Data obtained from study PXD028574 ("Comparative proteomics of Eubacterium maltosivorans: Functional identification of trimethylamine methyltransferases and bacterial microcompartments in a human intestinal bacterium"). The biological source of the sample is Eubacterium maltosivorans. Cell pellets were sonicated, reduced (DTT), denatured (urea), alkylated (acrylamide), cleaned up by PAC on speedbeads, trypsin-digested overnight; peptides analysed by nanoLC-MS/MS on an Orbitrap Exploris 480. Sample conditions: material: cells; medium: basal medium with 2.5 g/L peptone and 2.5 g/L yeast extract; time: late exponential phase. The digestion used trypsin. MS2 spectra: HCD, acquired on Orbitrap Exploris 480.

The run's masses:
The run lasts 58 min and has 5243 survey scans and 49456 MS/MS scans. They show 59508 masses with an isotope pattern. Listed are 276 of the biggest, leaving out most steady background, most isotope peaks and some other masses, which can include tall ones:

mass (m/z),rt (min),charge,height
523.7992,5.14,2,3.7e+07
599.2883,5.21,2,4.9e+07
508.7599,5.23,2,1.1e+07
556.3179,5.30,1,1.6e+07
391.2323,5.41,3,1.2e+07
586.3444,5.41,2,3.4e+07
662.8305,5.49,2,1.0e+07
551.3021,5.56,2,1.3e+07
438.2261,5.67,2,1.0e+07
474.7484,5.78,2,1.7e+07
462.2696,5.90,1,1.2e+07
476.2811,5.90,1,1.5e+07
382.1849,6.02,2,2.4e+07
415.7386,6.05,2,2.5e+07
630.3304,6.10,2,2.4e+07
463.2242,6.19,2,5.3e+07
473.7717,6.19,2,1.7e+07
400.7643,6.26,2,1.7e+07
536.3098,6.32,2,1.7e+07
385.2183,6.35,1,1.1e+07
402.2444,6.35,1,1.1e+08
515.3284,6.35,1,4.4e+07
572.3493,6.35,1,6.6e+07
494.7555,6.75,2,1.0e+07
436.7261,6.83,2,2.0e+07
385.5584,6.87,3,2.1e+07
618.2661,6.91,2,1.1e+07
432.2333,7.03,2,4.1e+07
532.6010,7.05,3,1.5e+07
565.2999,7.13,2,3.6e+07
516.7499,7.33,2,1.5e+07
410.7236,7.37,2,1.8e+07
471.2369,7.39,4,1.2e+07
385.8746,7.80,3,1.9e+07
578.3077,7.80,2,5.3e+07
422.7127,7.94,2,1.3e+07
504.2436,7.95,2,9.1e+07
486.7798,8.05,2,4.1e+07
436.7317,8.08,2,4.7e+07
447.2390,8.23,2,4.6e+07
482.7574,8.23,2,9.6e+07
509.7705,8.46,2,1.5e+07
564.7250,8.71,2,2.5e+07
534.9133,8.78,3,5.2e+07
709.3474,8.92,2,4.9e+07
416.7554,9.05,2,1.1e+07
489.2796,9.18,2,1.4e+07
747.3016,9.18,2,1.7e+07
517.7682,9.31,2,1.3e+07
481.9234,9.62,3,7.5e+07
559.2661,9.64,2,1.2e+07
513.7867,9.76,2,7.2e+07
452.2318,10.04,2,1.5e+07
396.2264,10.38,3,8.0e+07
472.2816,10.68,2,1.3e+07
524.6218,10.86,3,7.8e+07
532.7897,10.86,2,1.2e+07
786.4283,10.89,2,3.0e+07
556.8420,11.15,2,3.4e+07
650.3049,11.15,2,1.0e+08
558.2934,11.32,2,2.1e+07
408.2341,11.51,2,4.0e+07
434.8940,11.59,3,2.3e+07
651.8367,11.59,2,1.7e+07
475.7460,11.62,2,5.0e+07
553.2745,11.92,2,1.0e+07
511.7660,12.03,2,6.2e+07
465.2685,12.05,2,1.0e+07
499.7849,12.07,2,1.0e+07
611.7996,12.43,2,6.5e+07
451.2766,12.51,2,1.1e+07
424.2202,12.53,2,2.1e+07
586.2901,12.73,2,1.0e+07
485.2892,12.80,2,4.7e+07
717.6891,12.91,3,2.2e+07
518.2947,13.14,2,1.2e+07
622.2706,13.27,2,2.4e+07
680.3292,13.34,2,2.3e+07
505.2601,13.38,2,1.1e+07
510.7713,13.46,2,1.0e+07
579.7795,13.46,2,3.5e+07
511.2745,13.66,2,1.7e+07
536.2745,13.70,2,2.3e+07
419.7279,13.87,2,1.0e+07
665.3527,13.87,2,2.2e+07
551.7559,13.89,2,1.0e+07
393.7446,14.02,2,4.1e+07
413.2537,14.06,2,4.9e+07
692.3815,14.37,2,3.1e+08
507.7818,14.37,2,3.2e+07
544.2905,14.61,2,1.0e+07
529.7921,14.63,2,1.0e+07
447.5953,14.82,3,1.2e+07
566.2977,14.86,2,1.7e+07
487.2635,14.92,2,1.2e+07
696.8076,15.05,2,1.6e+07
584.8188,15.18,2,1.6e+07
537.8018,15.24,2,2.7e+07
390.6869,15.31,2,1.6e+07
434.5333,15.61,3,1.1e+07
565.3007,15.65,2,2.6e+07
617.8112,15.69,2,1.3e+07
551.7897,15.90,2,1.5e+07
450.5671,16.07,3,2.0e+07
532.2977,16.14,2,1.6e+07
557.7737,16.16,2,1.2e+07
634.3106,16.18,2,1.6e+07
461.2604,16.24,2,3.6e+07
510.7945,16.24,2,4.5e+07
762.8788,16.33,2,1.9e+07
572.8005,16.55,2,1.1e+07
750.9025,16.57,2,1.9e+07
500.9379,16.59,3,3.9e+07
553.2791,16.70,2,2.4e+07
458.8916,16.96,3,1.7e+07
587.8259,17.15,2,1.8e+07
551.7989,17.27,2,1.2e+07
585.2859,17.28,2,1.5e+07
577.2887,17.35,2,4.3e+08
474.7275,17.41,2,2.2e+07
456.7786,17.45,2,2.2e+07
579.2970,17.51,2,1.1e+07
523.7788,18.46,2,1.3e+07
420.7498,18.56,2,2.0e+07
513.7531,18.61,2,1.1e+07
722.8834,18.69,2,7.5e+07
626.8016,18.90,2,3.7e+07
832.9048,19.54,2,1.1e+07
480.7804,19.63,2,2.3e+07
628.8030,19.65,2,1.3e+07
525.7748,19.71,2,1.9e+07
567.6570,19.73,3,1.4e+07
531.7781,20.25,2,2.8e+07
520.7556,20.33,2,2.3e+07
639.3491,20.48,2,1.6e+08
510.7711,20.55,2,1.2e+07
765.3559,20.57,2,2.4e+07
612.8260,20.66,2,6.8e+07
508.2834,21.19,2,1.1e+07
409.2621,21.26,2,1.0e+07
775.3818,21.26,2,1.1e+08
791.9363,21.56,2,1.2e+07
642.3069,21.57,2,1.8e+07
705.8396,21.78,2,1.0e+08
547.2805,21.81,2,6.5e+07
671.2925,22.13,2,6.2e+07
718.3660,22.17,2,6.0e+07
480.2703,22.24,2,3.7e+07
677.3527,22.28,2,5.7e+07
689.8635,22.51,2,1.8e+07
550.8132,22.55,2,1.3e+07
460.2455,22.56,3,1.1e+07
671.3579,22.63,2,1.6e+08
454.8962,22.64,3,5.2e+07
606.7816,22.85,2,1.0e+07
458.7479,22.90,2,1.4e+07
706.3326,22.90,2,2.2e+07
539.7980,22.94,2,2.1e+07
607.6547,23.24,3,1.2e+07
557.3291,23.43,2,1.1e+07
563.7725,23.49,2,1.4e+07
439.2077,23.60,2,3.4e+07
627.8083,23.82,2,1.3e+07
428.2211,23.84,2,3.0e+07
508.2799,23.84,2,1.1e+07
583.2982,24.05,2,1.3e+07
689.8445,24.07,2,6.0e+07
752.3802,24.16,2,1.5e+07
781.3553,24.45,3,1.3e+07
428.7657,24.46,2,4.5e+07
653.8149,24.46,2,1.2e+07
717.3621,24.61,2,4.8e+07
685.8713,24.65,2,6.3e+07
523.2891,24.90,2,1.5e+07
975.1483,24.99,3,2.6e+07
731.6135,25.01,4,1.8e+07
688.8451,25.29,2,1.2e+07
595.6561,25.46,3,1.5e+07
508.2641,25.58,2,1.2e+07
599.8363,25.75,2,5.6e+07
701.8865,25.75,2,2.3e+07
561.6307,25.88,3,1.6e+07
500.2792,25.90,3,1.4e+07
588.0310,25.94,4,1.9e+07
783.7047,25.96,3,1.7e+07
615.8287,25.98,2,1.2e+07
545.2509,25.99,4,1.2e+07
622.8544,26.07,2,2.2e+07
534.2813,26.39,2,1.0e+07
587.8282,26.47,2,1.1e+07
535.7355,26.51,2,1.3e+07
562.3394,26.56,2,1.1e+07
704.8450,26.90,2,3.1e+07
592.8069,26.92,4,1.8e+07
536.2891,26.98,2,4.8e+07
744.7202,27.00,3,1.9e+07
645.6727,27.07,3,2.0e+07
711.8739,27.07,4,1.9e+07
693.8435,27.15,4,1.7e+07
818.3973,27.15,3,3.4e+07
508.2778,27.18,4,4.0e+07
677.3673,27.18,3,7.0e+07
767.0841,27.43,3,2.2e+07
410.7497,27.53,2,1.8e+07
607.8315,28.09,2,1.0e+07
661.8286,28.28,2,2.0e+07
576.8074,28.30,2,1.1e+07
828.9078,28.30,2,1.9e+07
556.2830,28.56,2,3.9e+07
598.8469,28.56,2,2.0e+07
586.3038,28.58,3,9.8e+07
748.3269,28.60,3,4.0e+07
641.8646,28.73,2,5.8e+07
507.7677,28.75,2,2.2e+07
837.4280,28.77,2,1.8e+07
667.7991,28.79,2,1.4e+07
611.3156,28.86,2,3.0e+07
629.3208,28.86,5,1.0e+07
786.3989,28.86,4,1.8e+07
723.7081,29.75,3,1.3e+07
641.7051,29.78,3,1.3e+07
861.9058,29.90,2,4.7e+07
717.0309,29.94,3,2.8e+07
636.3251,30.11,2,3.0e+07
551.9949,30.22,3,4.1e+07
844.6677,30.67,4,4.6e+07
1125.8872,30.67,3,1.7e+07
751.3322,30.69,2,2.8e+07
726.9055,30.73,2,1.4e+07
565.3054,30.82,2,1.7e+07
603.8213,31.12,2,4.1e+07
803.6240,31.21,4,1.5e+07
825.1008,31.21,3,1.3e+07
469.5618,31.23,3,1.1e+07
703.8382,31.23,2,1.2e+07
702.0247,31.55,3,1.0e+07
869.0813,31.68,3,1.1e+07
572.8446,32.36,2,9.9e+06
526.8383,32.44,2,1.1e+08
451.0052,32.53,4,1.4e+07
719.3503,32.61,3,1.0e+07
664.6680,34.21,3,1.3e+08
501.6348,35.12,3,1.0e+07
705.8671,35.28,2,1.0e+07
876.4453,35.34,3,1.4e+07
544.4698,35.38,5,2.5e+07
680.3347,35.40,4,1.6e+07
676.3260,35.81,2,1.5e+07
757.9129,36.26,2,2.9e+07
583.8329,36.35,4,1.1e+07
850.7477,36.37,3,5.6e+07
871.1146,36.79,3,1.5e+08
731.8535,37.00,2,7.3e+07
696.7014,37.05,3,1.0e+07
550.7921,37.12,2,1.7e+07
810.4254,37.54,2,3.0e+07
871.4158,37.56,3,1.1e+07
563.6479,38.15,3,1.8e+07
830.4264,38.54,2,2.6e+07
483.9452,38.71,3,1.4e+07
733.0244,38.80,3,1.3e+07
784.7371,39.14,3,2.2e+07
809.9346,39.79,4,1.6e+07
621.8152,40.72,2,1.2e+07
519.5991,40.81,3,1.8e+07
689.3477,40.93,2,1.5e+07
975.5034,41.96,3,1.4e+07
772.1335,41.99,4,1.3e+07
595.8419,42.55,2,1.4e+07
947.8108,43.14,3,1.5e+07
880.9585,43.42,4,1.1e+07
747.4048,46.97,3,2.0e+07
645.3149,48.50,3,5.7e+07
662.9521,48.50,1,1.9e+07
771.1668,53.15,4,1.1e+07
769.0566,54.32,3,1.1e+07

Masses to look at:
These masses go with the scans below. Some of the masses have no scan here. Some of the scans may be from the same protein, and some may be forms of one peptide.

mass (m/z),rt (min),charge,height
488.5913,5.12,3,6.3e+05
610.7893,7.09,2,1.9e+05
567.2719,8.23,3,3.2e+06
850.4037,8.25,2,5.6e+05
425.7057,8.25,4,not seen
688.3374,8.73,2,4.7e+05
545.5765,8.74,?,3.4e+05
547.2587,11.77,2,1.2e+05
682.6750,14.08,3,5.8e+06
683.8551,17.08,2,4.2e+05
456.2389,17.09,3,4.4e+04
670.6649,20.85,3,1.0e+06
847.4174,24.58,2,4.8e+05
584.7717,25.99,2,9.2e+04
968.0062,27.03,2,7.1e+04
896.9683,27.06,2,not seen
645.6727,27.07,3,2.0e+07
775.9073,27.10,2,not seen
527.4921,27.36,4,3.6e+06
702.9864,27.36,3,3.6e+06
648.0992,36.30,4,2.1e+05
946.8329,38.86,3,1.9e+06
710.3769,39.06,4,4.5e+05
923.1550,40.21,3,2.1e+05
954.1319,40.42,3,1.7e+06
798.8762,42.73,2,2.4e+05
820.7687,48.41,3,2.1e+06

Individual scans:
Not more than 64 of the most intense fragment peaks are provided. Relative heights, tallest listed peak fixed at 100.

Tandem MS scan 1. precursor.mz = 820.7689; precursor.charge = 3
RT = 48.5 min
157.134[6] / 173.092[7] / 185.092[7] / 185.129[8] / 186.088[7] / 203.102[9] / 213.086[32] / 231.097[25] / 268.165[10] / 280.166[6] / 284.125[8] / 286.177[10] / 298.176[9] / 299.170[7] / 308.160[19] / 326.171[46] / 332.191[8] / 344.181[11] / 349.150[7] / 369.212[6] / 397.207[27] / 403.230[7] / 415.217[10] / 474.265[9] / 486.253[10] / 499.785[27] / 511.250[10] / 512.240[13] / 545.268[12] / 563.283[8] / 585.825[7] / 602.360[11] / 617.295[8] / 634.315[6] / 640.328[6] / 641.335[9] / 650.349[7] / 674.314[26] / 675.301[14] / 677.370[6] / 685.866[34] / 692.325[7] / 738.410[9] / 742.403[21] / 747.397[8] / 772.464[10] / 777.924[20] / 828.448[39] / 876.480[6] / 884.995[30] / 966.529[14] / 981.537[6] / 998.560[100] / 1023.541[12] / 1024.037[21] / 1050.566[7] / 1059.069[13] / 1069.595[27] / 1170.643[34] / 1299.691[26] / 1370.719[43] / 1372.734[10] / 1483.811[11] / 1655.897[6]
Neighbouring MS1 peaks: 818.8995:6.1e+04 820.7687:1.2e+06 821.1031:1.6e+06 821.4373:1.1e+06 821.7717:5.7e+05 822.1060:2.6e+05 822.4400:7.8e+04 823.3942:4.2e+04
Best candidate: ETIANYLTAIAETAPEAVKAAANK (prob. 0.99)
Peaks accounted for: 157.134 internal IA-CO, 173.092 internal TA, 185.129 internal IA, 186.088 internal AN, 203.102 a2, 213.086 b2-H2O, 231.097 b2, 268.165 internal TIA-H2O, 286.177 internal TIA, 299.170 internal IAN, 326.171 b3-H2O, 332.191 y3, 344.181 b3, 349.150 internal ANY, 397.207 b4-H2O, 403.230 y4, 415.217 b4, 474.265 y5, 499.785 y10^2, 511.250 b5-H2O, 512.240 b5-NH3, 585.825 y12^2, 602.360 y6, 641.335 y13-H2O^2, 650.349 y13^2, 674.314 b6-H2O, 675.301 b6-NH3, 685.866 y14^2, 692.325 b6, 742.403 y15^2, 772.464 y8, 777.924 y16^2, 828.448 y17^2, 876.480 y18-NH3^2, 884.995 y18^2, 966.529 y19^2, 981.537 y10-NH3, 998.560 y10, 1023.541 y20^2, 1024.037 y20^2 13C, 1059.069 y21^2, 1069.595 y11, 1170.643 y12, 1299.691 y13, 1370.719 y14, 1483.811 y15, 1655.897 y17

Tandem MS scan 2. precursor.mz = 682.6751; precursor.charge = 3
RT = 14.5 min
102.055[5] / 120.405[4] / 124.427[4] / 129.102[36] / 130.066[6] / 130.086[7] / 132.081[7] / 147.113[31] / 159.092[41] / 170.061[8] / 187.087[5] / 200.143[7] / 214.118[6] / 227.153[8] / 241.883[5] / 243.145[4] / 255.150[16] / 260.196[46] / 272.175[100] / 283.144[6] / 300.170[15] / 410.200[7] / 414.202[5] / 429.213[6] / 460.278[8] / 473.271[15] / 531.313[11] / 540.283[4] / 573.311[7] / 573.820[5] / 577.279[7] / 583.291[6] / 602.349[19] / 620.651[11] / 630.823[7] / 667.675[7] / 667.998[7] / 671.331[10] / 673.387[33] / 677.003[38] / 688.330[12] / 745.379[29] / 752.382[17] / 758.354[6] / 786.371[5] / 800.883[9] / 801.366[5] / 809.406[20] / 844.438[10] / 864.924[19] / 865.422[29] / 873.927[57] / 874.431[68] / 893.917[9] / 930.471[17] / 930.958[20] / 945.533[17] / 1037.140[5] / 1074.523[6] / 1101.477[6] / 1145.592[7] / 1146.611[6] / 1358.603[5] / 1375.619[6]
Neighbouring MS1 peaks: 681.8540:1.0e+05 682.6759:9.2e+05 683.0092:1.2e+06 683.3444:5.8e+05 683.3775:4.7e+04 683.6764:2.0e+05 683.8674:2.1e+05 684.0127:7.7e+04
Best candidate: WIENKDDAEGSKAAAAELK (prob. 0.99)
Peaks accounted for: 102.055 imm. E, 129.102 y1-H2O, 130.086 y1-NH3, 147.113 y1, 159.092 imm. W, 214.118 internal AAA, 243.145 internal NK, 260.196 y2, 272.175 a2, 300.170 b2, 429.213 b3, 460.278 y4, 473.271 y10^2, 531.313 y5, 573.311 y12^2, 602.349 y6, 620.651 y18^3, 630.823 y13^2, 673.387 y7, 677.003 prec-NH3^3, 688.330 y14^2, 752.382 y15^2, 758.354 b14^2, 786.371 b6, 809.406 y16^2, 864.924 y17-H2O^2, 865.422 y17-NH3^2, 873.927 y17^2, 874.431 y17^2 13C, 893.917 b17^2, 930.471 y18^2, 945.533 y10, 1101.477 b9

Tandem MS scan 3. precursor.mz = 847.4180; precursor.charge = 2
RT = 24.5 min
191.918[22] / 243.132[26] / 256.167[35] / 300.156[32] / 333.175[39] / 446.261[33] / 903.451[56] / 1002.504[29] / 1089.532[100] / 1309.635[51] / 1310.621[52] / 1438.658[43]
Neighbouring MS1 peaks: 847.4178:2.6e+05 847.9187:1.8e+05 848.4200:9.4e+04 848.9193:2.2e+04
Best candidate: AALEGYSVDDQVLADK (prob. 0.90)
Peaks accounted for: 243.132 internal LE, 256.167 b3, 300.156 internal LEG, 333.175 y3, 446.261 y4, 903.451 y8, 1002.504 y9, 1089.532 y10, 1309.635 y12, 1438.658 y13

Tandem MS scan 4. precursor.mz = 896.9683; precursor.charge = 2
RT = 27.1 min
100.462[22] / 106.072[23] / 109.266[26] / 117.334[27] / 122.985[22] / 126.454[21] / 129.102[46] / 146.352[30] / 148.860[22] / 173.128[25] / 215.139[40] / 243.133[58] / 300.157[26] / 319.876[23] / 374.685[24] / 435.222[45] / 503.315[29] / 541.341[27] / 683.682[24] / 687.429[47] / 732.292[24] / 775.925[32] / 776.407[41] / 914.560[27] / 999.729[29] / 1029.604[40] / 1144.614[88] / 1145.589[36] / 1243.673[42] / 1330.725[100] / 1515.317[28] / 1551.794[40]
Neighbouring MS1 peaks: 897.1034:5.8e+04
Best candidate: LEGYSVDDQVLADKLK (prob. 0.99)
Peaks accounted for: 129.102 y1-H2O, 215.139 a2, 243.133 b2, 300.157 b3, 503.315 y4, 687.429 y6, 914.560 y8, 1029.604 y9, 1144.614 y10, 1243.673 y11, 1330.725 y12

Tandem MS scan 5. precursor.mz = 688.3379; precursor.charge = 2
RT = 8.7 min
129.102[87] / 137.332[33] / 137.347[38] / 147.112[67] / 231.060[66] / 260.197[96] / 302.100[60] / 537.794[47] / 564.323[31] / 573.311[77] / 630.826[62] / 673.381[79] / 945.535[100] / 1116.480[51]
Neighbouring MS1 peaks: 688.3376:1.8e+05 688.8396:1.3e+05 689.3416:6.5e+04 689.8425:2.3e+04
Compared with scan 2, the neutral mass is about 670.34 Da lighter. Shared peaks include scan 2's y1, y2, y7, y10, y12^2 and y13^2.
Best candidate: DDAEGSKAAAAELK (prob. 0.99)
Peaks accounted for: 129.102 y1-H2O, 147.112 y1, 231.060 b2, 260.197 y2, 302.100 b3, 537.794 y11^2, 573.311 y12^2, 630.826 y13^2, 673.381 y7, 945.535 y10, 1116.480 b12

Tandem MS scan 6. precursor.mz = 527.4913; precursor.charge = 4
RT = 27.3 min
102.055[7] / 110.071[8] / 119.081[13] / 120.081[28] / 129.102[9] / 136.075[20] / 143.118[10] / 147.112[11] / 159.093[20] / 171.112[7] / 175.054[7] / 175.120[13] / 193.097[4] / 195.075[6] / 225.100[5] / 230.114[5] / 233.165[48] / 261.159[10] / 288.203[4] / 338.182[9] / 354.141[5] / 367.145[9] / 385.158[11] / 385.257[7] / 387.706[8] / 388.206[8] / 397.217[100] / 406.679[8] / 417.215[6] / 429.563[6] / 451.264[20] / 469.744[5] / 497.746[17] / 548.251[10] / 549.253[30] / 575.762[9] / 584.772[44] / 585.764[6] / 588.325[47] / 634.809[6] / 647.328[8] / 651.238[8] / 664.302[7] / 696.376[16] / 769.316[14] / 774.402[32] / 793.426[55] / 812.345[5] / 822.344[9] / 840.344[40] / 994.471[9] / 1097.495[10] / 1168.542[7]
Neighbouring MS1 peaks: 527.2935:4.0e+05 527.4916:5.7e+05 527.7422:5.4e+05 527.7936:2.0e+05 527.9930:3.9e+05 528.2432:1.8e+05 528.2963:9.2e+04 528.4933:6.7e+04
Best candidate: TQSHEADAVACGYWHLYR (prob. 0.99)
Peaks accounted for: 102.055 imm. E, 110.071 imm. H, 136.075 imm. Y, 143.118 internal AV-CO, 159.093 imm. W, 171.112 internal AV, 175.054 internal AC, 175.120 y1, 225.100 internal SH, 230.114 b2, 338.182 y2, 354.141 internal SHE, 385.158 b7^2, 387.706 y5^2, 451.264 y3, 497.746 y7^2, 549.253 y8^2, 584.772 y9^2, 588.325 y4, 769.316 b7, 774.402 y5, 822.344 b8-H2O, 840.344 b8, 994.471 y7, 1097.495 y8, 1168.542 y9

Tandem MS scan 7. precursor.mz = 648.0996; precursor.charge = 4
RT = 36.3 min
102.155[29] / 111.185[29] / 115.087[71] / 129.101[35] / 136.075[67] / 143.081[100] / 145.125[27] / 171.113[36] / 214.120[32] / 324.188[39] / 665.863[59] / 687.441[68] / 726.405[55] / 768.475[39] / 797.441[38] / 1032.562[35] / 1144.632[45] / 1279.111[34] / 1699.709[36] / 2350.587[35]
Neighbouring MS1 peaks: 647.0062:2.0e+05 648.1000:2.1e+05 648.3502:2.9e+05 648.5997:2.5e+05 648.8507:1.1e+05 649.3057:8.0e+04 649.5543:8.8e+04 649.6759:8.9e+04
Best candidate: AAAAELKAALEGYSVDDQVLADKLK (prob. 0.90)
Peaks accounted for: 115.087 a2, 129.101 y1-H2O, 136.075 imm. Y, 143.081 b2, 214.120 b3, 665.863 y12^2, 687.441 y6, 726.405 b8, 797.441 b9, 1144.632 y10

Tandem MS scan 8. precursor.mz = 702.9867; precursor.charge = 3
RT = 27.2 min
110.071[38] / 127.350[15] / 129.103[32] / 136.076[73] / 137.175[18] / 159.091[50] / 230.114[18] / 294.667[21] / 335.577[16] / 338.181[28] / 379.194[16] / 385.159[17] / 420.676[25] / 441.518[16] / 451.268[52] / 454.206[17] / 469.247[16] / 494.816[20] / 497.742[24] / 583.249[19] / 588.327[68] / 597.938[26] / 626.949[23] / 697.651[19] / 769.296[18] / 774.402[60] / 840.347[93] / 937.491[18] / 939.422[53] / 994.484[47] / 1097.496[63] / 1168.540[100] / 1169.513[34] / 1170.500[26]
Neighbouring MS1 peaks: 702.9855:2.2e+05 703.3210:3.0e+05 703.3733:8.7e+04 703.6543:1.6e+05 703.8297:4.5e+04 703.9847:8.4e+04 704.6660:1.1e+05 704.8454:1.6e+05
Same neutral mass as scan 6, in a different charge state and at about the same time. The peaks in common include scan 6's y2, y3, y4, y5, y7, y7^2, y8 and y9.
Best candidate: TQSHEADAVACGYWHLYR (prob. 0.99)
Peaks accounted for: 110.071 imm. H, 136.076 imm. Y, 159.091 imm. W, 230.114 b2, 294.667 y4^2, 338.181 y2, 379.194 y5-NH3^2, 385.159 b7^2, 420.676 b8^2, 451.268 y3, 454.206 b4, 469.247 y6^2, 497.742 y7^2, 583.249 b5, 588.327 y4, 769.296 b7, 774.402 y5, 840.347 b8, 939.422 b9, 994.484 y7, 1097.496 y8, 1168.540 y9, 1170.500 b12

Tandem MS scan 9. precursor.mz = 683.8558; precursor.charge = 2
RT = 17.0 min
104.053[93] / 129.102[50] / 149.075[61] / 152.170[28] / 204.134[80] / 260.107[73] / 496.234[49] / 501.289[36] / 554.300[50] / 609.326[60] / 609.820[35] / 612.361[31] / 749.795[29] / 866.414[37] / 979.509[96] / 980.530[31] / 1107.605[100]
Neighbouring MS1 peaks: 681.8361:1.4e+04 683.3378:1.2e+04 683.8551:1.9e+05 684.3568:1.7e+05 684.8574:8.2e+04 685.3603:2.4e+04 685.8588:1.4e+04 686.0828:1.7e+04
Best candidate: MQKLEQLYEGK (prob. 0.99)
Peaks accounted for: 104.053 imm. M, 129.102 y1-H2O, 204.134 y2, 260.107 b2, 496.234 y4, 501.289 b4, 554.300 y9^2, 609.326 y5, 609.820 y10-NH3^2, 866.414 y7, 979.509 y8, 1107.605 y9

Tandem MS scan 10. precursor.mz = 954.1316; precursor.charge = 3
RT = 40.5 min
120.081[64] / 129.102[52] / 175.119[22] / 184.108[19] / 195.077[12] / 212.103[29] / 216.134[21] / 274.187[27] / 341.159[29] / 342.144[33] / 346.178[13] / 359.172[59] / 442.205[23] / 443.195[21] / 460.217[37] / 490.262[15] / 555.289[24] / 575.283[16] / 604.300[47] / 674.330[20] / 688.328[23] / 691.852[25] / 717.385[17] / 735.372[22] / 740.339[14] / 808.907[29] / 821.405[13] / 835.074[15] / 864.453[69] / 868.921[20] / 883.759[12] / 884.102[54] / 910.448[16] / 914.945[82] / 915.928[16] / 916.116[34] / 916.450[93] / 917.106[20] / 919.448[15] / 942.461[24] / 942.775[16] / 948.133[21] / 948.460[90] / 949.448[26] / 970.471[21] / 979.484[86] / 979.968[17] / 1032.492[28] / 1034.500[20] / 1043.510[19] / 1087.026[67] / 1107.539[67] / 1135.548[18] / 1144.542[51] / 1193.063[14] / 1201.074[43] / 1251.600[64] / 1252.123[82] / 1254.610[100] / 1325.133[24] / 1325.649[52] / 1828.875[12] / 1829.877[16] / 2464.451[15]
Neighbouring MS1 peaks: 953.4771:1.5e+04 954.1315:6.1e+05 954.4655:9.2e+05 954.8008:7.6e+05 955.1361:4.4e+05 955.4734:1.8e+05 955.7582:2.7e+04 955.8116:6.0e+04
Best candidate: NPFTLDSKEPDFSKFQDFINSEVR (prob. 0.99)
Peaks accounted for: 120.081 imm. F, 175.119 y1, 184.108 a2, 195.077 b2-NH3, 212.103 b2, 216.134 internal SK, 274.187 y2, 341.159 b3-H2O, 342.144 b3-NH3, 359.172 b3, 442.205 b4-H2O, 443.195 b4-NH3, 460.217 b4, 490.262 y4, 555.289 b5-H2O, 575.283 internal PDFSK, 604.300 y5, 688.328 b6, 691.852 y11^2, 717.385 y6, 735.372 y12^2, 808.907 y13^2, 864.453 y7, 868.921 b15-NH3^2, 883.759 y22^3, 914.945 y15^2, 916.116 y23^3, 916.450 y23^3 13C, 948.133 prec-H2O^3, 948.460 prec-NH3^3, 970.471 y16-H2O^2, 979.484 y8, 1032.492 b9, 1034.500 y17-H2O^2, 1043.510 y17^2, 1087.026 y18^2, 1107.539 y9, 1135.548 y19-H2O^2, 1144.542 y19^2, 1201.074 y20^2, 1251.600 y21^2, 1254.610 y10, 1325.133 y22^2, 1828.875 y15, 1829.877 y15 13C

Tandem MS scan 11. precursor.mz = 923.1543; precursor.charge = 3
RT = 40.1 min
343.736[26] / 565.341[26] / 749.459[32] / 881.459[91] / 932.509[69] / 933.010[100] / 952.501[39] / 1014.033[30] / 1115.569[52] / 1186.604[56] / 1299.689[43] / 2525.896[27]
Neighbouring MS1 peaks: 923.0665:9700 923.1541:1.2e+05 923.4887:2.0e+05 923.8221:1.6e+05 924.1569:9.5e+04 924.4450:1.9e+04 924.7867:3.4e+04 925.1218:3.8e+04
Best candidate: VLQEAEAYPGPSLIIAYAPCINHGIK (prob. 0.90)
Peaks accounted for: 881.459 y8, 932.509 y18^2, 933.010 y18^2 13C, 952.501 y9, 1014.033 y19^2, 1115.569 y10, 1186.604 y11, 1299.689 y12

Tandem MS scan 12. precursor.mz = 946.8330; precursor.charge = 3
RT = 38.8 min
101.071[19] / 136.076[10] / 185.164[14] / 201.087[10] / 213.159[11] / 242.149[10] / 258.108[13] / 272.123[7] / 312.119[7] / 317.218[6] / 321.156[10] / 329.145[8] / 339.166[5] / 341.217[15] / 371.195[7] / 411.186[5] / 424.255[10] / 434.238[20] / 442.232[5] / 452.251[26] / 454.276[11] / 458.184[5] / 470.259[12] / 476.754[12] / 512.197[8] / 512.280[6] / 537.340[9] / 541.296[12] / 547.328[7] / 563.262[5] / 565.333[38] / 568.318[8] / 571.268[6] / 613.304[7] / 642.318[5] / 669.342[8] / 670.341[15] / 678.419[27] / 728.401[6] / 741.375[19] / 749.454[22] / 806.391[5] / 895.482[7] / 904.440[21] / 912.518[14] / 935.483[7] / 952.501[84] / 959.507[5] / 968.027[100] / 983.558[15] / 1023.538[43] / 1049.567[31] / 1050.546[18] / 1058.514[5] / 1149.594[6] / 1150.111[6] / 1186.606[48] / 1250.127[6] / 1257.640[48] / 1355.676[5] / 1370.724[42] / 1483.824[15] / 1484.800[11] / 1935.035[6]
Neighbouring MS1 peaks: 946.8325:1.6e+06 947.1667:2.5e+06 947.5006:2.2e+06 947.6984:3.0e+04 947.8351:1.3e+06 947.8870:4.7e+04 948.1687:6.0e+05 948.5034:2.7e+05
Against scan 11, the neutral mass is about 71.04 Da heavier. Moved by the same mass: that scan's y8 to 952.501, y9 to 1023.538, y10 to 1186.606, y11 to 1257.640, y12 to 1370.724.
Best candidate: VLQEAEAYPGPSLIIAYAPC[+71.0371]INHGIK (prob. 0.70)
Peaks accounted for: 101.071 imm. Q, 136.076 imm. Y, 185.164 a2, 201.087 internal EA, 213.159 b2, 242.149 internal LQ, 258.108 internal QE, 272.123 internal AEA, 317.218 y3, 329.145 internal QEA, 339.166 internal PGPS, 341.217 b3, 371.195 internal LQE, 442.232 internal LQEA, 452.251 b4-H2O, 454.276 y4, 458.184 internal QEAE, 470.259 b4, 476.754 y8^2, 541.296 b5, 565.333 internal PGPSLI, 568.318 y5, 670.341 b6, 741.375 b7, 904.440 b8, 935.483 y8-NH3, 952.501 y8, 959.507 y18-NH3^2, 968.027 y18^2, 1023.538 y9, 1049.567 y19^2, 1058.514 b10, 1149.594 y21^2, 1186.606 y10, 1257.640 y11, 1355.676 b13, 1370.724 y12, 1935.035 y18

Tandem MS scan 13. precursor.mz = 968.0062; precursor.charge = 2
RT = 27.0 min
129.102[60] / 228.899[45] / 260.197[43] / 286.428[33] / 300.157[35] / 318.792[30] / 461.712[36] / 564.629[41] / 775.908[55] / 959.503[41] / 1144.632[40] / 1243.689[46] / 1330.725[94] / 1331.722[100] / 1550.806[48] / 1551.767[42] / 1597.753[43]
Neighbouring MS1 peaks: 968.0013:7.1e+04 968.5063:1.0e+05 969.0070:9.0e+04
Against scan 4, the neutral mass is about 142.08 Da heavier. Shared peaks include that scan's y10, y11 and y12.
Best candidate: AALEGYSVDDQVLADKLK (prob. 0.90)
Peaks accounted for: 129.102 y1-H2O, 260.197 y2, 300.157 internal LEG, 775.908 y14^2, 959.503 prec-NH3^2, 1144.632 y10, 1243.689 y11, 1330.725 y12, 1331.722 y12 13C, 1550.806 y14

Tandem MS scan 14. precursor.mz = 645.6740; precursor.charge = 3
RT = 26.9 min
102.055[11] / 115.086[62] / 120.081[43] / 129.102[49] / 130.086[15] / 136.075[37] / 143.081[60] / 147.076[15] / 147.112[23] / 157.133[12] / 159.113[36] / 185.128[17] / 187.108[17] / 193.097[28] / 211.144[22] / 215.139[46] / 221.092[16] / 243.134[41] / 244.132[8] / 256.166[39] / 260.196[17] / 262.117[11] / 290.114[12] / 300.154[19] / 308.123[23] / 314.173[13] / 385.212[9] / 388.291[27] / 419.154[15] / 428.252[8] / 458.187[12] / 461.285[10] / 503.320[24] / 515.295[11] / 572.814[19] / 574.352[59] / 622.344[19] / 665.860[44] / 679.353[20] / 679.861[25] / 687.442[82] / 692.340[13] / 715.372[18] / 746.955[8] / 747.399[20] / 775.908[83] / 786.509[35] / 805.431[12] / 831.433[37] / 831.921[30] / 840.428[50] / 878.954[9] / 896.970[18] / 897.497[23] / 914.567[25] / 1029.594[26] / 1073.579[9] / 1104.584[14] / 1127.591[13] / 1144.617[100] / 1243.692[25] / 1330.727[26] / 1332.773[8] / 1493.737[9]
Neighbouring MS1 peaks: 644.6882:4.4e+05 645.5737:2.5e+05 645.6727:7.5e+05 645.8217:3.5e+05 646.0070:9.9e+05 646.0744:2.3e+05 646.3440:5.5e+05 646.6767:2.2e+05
Same neutral mass as scan 13, in a different charge state and at about the same time. Shared peaks include scan 13's y2, y10, y11, y12 and y14^2.
Best candidate: AALEGYSVDDQVLADKLK (prob. 0.99)
Peaks accounted for: 102.055 imm. E, 115.086 a2, 129.102 y1-H2O, 130.086 y1-NH3, 136.075 imm. Y, 143.081 b2, 147.112 y1, 157.133 internal AL-CO, 159.113 internal SV-CO, 185.128 internal AL, 187.108 internal SV, 193.097 internal GY-CO, 215.139 internal LE-CO, 221.092 internal GY, 243.134 internal LE, 256.166 b3, 260.196 y2, 290.114 internal GYS-H2O, 300.154 internal LEG, 308.123 internal GYS, 314.173 internal ALE, 385.212 b4, 388.291 y3, 428.252 internal LADK, 458.187 internal VDDQ, 503.320 y4, 515.295 y9^2, 572.814 y10^2, 574.352 y5, 622.344 y11^2, 665.860 y12^2, 687.442 y6, 747.399 y13^2, 775.908 y14^2, 786.509 y7, 831.433 y15-H2O^2, 831.921 y15-NH3^2, 840.428 y15^2, 896.970 y16^2, 914.567 y8, 1029.594 y9, 1127.591 y10-NH3, 1144.617 y10, 1243.692 y11, 1330.727 y12

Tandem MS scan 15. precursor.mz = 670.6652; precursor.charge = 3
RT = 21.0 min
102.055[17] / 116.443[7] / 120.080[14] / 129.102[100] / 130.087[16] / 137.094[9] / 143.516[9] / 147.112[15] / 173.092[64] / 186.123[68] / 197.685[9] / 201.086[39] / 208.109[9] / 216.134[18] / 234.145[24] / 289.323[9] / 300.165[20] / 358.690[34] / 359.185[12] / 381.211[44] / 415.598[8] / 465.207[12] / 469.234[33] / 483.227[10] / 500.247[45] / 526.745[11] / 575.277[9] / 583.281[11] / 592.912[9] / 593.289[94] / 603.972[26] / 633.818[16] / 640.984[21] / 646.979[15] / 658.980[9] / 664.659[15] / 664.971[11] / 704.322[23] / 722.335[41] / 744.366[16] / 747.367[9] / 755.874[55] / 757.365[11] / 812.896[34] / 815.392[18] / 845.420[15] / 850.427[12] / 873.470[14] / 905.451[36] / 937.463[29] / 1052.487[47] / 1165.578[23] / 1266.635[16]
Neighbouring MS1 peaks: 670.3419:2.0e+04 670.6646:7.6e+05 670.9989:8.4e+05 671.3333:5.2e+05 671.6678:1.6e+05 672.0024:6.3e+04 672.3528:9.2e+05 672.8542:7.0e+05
Best candidate: AEGKNPFTLDSKEPDFSK (prob. 0.99)
Peaks accounted for: 102.055 imm. E, 120.080 imm. F, 129.102 y1-H2O, 130.087 y1-NH3, 147.112 y1, 173.092 a2, 186.123 internal GK, 201.086 b2, 216.134 y2-H2O, 234.145 y2, 300.165 internal GKN, 381.211 y3, 469.234 y8^2, 483.227 b5-NH3, 500.247 b5, 526.745 y9^2, 575.277 y5-H2O, 583.281 y10^2, 593.289 y5, 603.972 y16^3, 633.818 y11^2, 664.659 prec-H2O^3, 704.322 y6-H2O, 722.335 y6, 744.366 b7, 747.367 y13-NH3^2, 755.874 y13^2, 812.896 y14^2, 815.392 b15^2, 845.420 b8, 850.427 y7, 905.451 y16^2, 937.463 y8, 1052.487 y9, 1165.578 y10, 1266.635 y11

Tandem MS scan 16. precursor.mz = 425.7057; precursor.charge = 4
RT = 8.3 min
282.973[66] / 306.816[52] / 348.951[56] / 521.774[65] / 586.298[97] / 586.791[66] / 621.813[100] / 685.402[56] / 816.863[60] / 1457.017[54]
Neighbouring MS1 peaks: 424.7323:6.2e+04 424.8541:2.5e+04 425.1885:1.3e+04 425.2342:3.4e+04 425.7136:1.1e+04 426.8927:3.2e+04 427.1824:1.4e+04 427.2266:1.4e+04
Best candidate: AQEEAEERYAGYKR (prob. 0.60)
Peaks accounted for: 521.774 y8^2, 586.298 y9^2, 621.813 y10^2

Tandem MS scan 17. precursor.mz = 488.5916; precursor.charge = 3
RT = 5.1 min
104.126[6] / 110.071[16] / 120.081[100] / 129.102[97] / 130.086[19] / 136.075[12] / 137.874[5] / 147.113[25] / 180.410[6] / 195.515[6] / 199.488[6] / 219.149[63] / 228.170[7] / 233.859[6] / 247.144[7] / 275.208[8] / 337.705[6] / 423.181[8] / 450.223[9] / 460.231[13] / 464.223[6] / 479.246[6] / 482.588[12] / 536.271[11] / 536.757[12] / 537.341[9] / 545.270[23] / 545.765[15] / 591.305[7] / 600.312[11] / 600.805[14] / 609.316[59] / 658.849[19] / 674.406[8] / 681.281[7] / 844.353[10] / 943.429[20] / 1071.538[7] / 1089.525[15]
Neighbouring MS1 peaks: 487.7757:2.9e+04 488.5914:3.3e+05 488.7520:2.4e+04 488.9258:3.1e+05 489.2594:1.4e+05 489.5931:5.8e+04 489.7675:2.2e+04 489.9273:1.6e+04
Best candidate: FVKDNADHYVKK (prob. 0.99)
Peaks accounted for: 110.071 imm. H, 120.081 imm. F, 129.102 y1-H2O, 130.086 y1-NH3, 136.075 imm. Y, 147.113 y1, 219.149 a2, 228.170 internal VK, 247.144 b2, 275.208 y2, 337.705 y5^2, 464.223 b8^2, 479.246 y8-NH3^2, 482.588 prec-H2O^3, 536.271 y9-H2O^2, 536.757 y9-NH3^2, 537.341 y4, 545.270 y9^2, 600.312 y10-H2O^2, 600.805 y10-NH3^2, 609.316 y10^2, 658.849 y11^2, 674.406 y5, 1071.538 y9-H2O, 1089.525 y9

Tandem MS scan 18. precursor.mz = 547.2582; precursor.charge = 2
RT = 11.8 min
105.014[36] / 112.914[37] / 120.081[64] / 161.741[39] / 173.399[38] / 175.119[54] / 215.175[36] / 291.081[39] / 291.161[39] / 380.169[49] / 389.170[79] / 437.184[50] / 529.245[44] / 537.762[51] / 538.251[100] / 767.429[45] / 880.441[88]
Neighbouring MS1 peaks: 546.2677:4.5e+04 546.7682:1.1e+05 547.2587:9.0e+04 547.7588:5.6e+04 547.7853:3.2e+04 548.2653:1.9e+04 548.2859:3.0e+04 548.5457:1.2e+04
Best candidate: no reliable match

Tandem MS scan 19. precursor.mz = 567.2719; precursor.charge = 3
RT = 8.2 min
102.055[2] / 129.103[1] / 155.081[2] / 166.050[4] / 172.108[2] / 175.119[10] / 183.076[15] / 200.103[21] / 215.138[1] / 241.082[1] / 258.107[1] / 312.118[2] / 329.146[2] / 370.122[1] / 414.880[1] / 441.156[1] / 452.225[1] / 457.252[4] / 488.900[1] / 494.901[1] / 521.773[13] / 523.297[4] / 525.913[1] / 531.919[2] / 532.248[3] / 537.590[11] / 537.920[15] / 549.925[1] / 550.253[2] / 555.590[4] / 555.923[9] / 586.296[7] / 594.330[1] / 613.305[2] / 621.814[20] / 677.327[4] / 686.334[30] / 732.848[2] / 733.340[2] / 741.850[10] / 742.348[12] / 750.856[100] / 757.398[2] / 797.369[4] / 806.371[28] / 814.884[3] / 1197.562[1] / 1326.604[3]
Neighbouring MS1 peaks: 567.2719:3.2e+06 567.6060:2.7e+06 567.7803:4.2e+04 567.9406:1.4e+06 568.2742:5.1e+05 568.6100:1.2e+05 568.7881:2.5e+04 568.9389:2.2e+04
Best candidate: AQEEAEERYAGYKR (prob. 0.99)
Peaks accounted for: 102.055 imm. E, 172.108 a2, 175.119 y1, 183.076 b2-NH3, 200.103 b2, 258.107 internal QE, 312.118 b3-NH3, 329.146 b3, 441.156 b4-NH3, 457.252 y7^2, 521.773 y8^2, 523.297 y4, 586.296 y9^2, 594.330 y5, 613.305 y10-NH3^2, 621.814 y10^2, 677.327 y11-H2O^2, 686.334 y11^2, 741.850 y12-H2O^2, 742.348 y12-NH3^2, 750.856 y12^2, 757.398 y6, 806.371 y13-NH3^2, 814.884 y13^2

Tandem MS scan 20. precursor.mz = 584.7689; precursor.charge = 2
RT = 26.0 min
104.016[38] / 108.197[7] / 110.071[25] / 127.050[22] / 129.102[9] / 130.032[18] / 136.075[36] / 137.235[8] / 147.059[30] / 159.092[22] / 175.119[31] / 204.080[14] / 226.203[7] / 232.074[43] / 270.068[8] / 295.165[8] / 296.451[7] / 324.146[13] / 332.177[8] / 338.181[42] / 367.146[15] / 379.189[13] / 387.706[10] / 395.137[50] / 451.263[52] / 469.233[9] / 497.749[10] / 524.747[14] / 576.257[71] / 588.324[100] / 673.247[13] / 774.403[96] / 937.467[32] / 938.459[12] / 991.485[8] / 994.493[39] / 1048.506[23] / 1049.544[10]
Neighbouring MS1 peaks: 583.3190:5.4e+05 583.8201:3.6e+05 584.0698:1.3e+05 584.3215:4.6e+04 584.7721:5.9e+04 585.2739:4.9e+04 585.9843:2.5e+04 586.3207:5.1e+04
Against scan 6, this peptide measures about 938.41 Da lighter. Shared peaks include that scan's y1, y2, y3, y4, y5, y5^2, y7 and y7^2.
Best candidate: ACGYWHLYR (prob. 0.99)
Peaks accounted for: 110.071 imm. H, 136.075 imm. Y, 147.059 a2, 159.092 imm. W, 175.119 y1, 204.080 a3, 232.074 b3, 324.146 internal WH, 338.181 y2, 379.189 y5-NH3^2, 387.706 y5^2, 395.137 b4, 451.263 y3, 469.233 y6^2, 497.749 y7^2, 576.257 prec-NH3^2, 588.324 y4, 774.403 y5, 937.467 y6, 994.493 y7

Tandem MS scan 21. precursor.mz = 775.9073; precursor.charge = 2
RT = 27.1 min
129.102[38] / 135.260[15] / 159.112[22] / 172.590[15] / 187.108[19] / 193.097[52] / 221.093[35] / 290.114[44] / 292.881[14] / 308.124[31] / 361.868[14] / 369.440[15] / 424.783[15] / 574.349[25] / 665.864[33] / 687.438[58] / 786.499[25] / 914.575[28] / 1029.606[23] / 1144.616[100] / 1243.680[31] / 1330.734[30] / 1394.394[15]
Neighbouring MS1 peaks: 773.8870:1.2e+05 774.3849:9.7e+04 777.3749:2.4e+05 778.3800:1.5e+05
Relative to scan 4, this peptide measures about 242.12 Da lighter. Shared peaks include scan 4's y6, y8, y9, y10, y11 and y12.
Best candidate: GYSVDDQVLADKLK (prob. 0.99)
Peaks accounted for: 129.102 y1-H2O, 159.112 internal SV-CO, 187.108 internal SV, 193.097 a2, 221.093 b2, 290.114 b3-H2O, 308.124 b3, 574.349 y5, 665.864 y12^2, 687.438 y6, 786.499 y7, 914.575 y8, 1029.606 y9, 1144.616 y10, 1243.680 y11, 1330.734 y12

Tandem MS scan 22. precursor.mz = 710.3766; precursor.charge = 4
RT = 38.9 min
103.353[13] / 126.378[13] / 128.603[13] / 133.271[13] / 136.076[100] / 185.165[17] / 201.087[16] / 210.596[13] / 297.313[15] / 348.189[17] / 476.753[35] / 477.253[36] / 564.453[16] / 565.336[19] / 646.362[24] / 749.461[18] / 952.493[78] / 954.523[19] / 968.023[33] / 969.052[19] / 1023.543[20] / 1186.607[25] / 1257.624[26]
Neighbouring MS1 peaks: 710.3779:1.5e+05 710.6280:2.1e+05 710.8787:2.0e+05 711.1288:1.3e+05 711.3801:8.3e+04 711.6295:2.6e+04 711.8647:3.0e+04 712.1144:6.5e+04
Best candidate: VLQEAEAYPGPSLIIAYAPC[+71.0371]INHGIK (prob. 0.35)
Peaks accounted for: 136.076 imm. Y, 185.165 a2, 201.087 internal EA, 348.189 internal IAY, 476.753 y8^2, 477.253 y8^2 13C, 952.493 y8, 968.023 y18^2, 1023.543 y9, 1186.607 y10, 1257.624 y11

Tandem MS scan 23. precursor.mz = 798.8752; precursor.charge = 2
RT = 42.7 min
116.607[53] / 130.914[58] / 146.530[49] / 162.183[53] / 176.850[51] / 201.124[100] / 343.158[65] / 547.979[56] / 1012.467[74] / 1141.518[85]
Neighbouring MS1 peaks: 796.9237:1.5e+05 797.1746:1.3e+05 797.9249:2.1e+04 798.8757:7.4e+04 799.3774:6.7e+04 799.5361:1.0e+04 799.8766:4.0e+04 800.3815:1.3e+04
Best candidate: DLGGIEEAYEEMLK (prob. 0.60)
Peaks accounted for: 201.124 a2, 343.158 b4, 1012.467 y8, 1141.518 y9

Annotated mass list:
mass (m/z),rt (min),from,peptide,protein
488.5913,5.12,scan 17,FVKDNADHYVKK,nifJ
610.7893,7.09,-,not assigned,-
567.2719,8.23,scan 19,AQEEAEERYAGYKR,nifJ
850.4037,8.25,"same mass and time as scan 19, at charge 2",AQEEAEERYAGYKR,nifJ
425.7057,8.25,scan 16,AQEEAEERYAGYKR (uncertain),"nifJ, if the peptide is right"
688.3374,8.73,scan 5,DDAEGSKAAAAELK,nifJ
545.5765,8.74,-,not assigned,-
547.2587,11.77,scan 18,not assigned,-
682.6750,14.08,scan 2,WIENKDDAEGSKAAAAELK,nifJ
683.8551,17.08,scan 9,MQKLEQLYEGK,purC
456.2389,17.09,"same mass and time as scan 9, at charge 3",MQKLEQLYEGK,purC
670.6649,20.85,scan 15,AEGKNPFTLDSKEPDFSK,nifJ
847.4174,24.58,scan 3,AALEGYSVDDQVLADK,nifJ
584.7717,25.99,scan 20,ACGYWHLYR,nifJ
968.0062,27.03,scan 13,AALEGYSVDDQVLADKLK,nifJ
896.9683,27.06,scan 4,LEGYSVDDQVLADKLK,nifJ
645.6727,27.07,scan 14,AALEGYSVDDQVLADKLK,nifJ
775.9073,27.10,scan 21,GYSVDDQVLADKLK,nifJ
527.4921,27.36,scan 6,TQSHEADAVACGYWHLYR,nifJ
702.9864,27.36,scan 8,TQSHEADAVACGYWHLYR,nifJ
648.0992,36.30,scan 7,AAAAELKAALEGYSVDDQVLADKLK,nifJ
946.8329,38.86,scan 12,VLQEAEAYPGPSLIIAYAPC[+71.0371]INHGIK (uncertain),"nifJ, if the peptide is right"
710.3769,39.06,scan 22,VLQEAEAYPGPSLIIAYAPC[+71.0371]INHGIK (only a guess),"nifJ, if the peptide is right"
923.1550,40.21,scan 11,VLQEAEAYPGPSLIIAYAPCINHGIK,nifJ
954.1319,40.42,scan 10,NPFTLDSKEPDFSKFQDFINSEVR,nifJ
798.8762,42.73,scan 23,DLGGIEEAYEEMLK (uncertain),"purC, if the peptide is right"
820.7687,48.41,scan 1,ETIANYLTAIAETAPEAVKAAANK,nifJ

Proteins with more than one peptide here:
- Scans 1, 2, 3, 4, 5, 6, 7, 8, 10, 11, 13, 14, 15, 17, 19, 20 and 21: 15 peptides of Pyruvate:ferredoxin oxidoreductase (nifJ, A0A4P9C5U9). These scans cover residues 889-961, 1058-1083, 1089-1106, 1113-1140 and 1159-1172 of its 1178 residues. Scans 12, 16 and 22 may belong here too.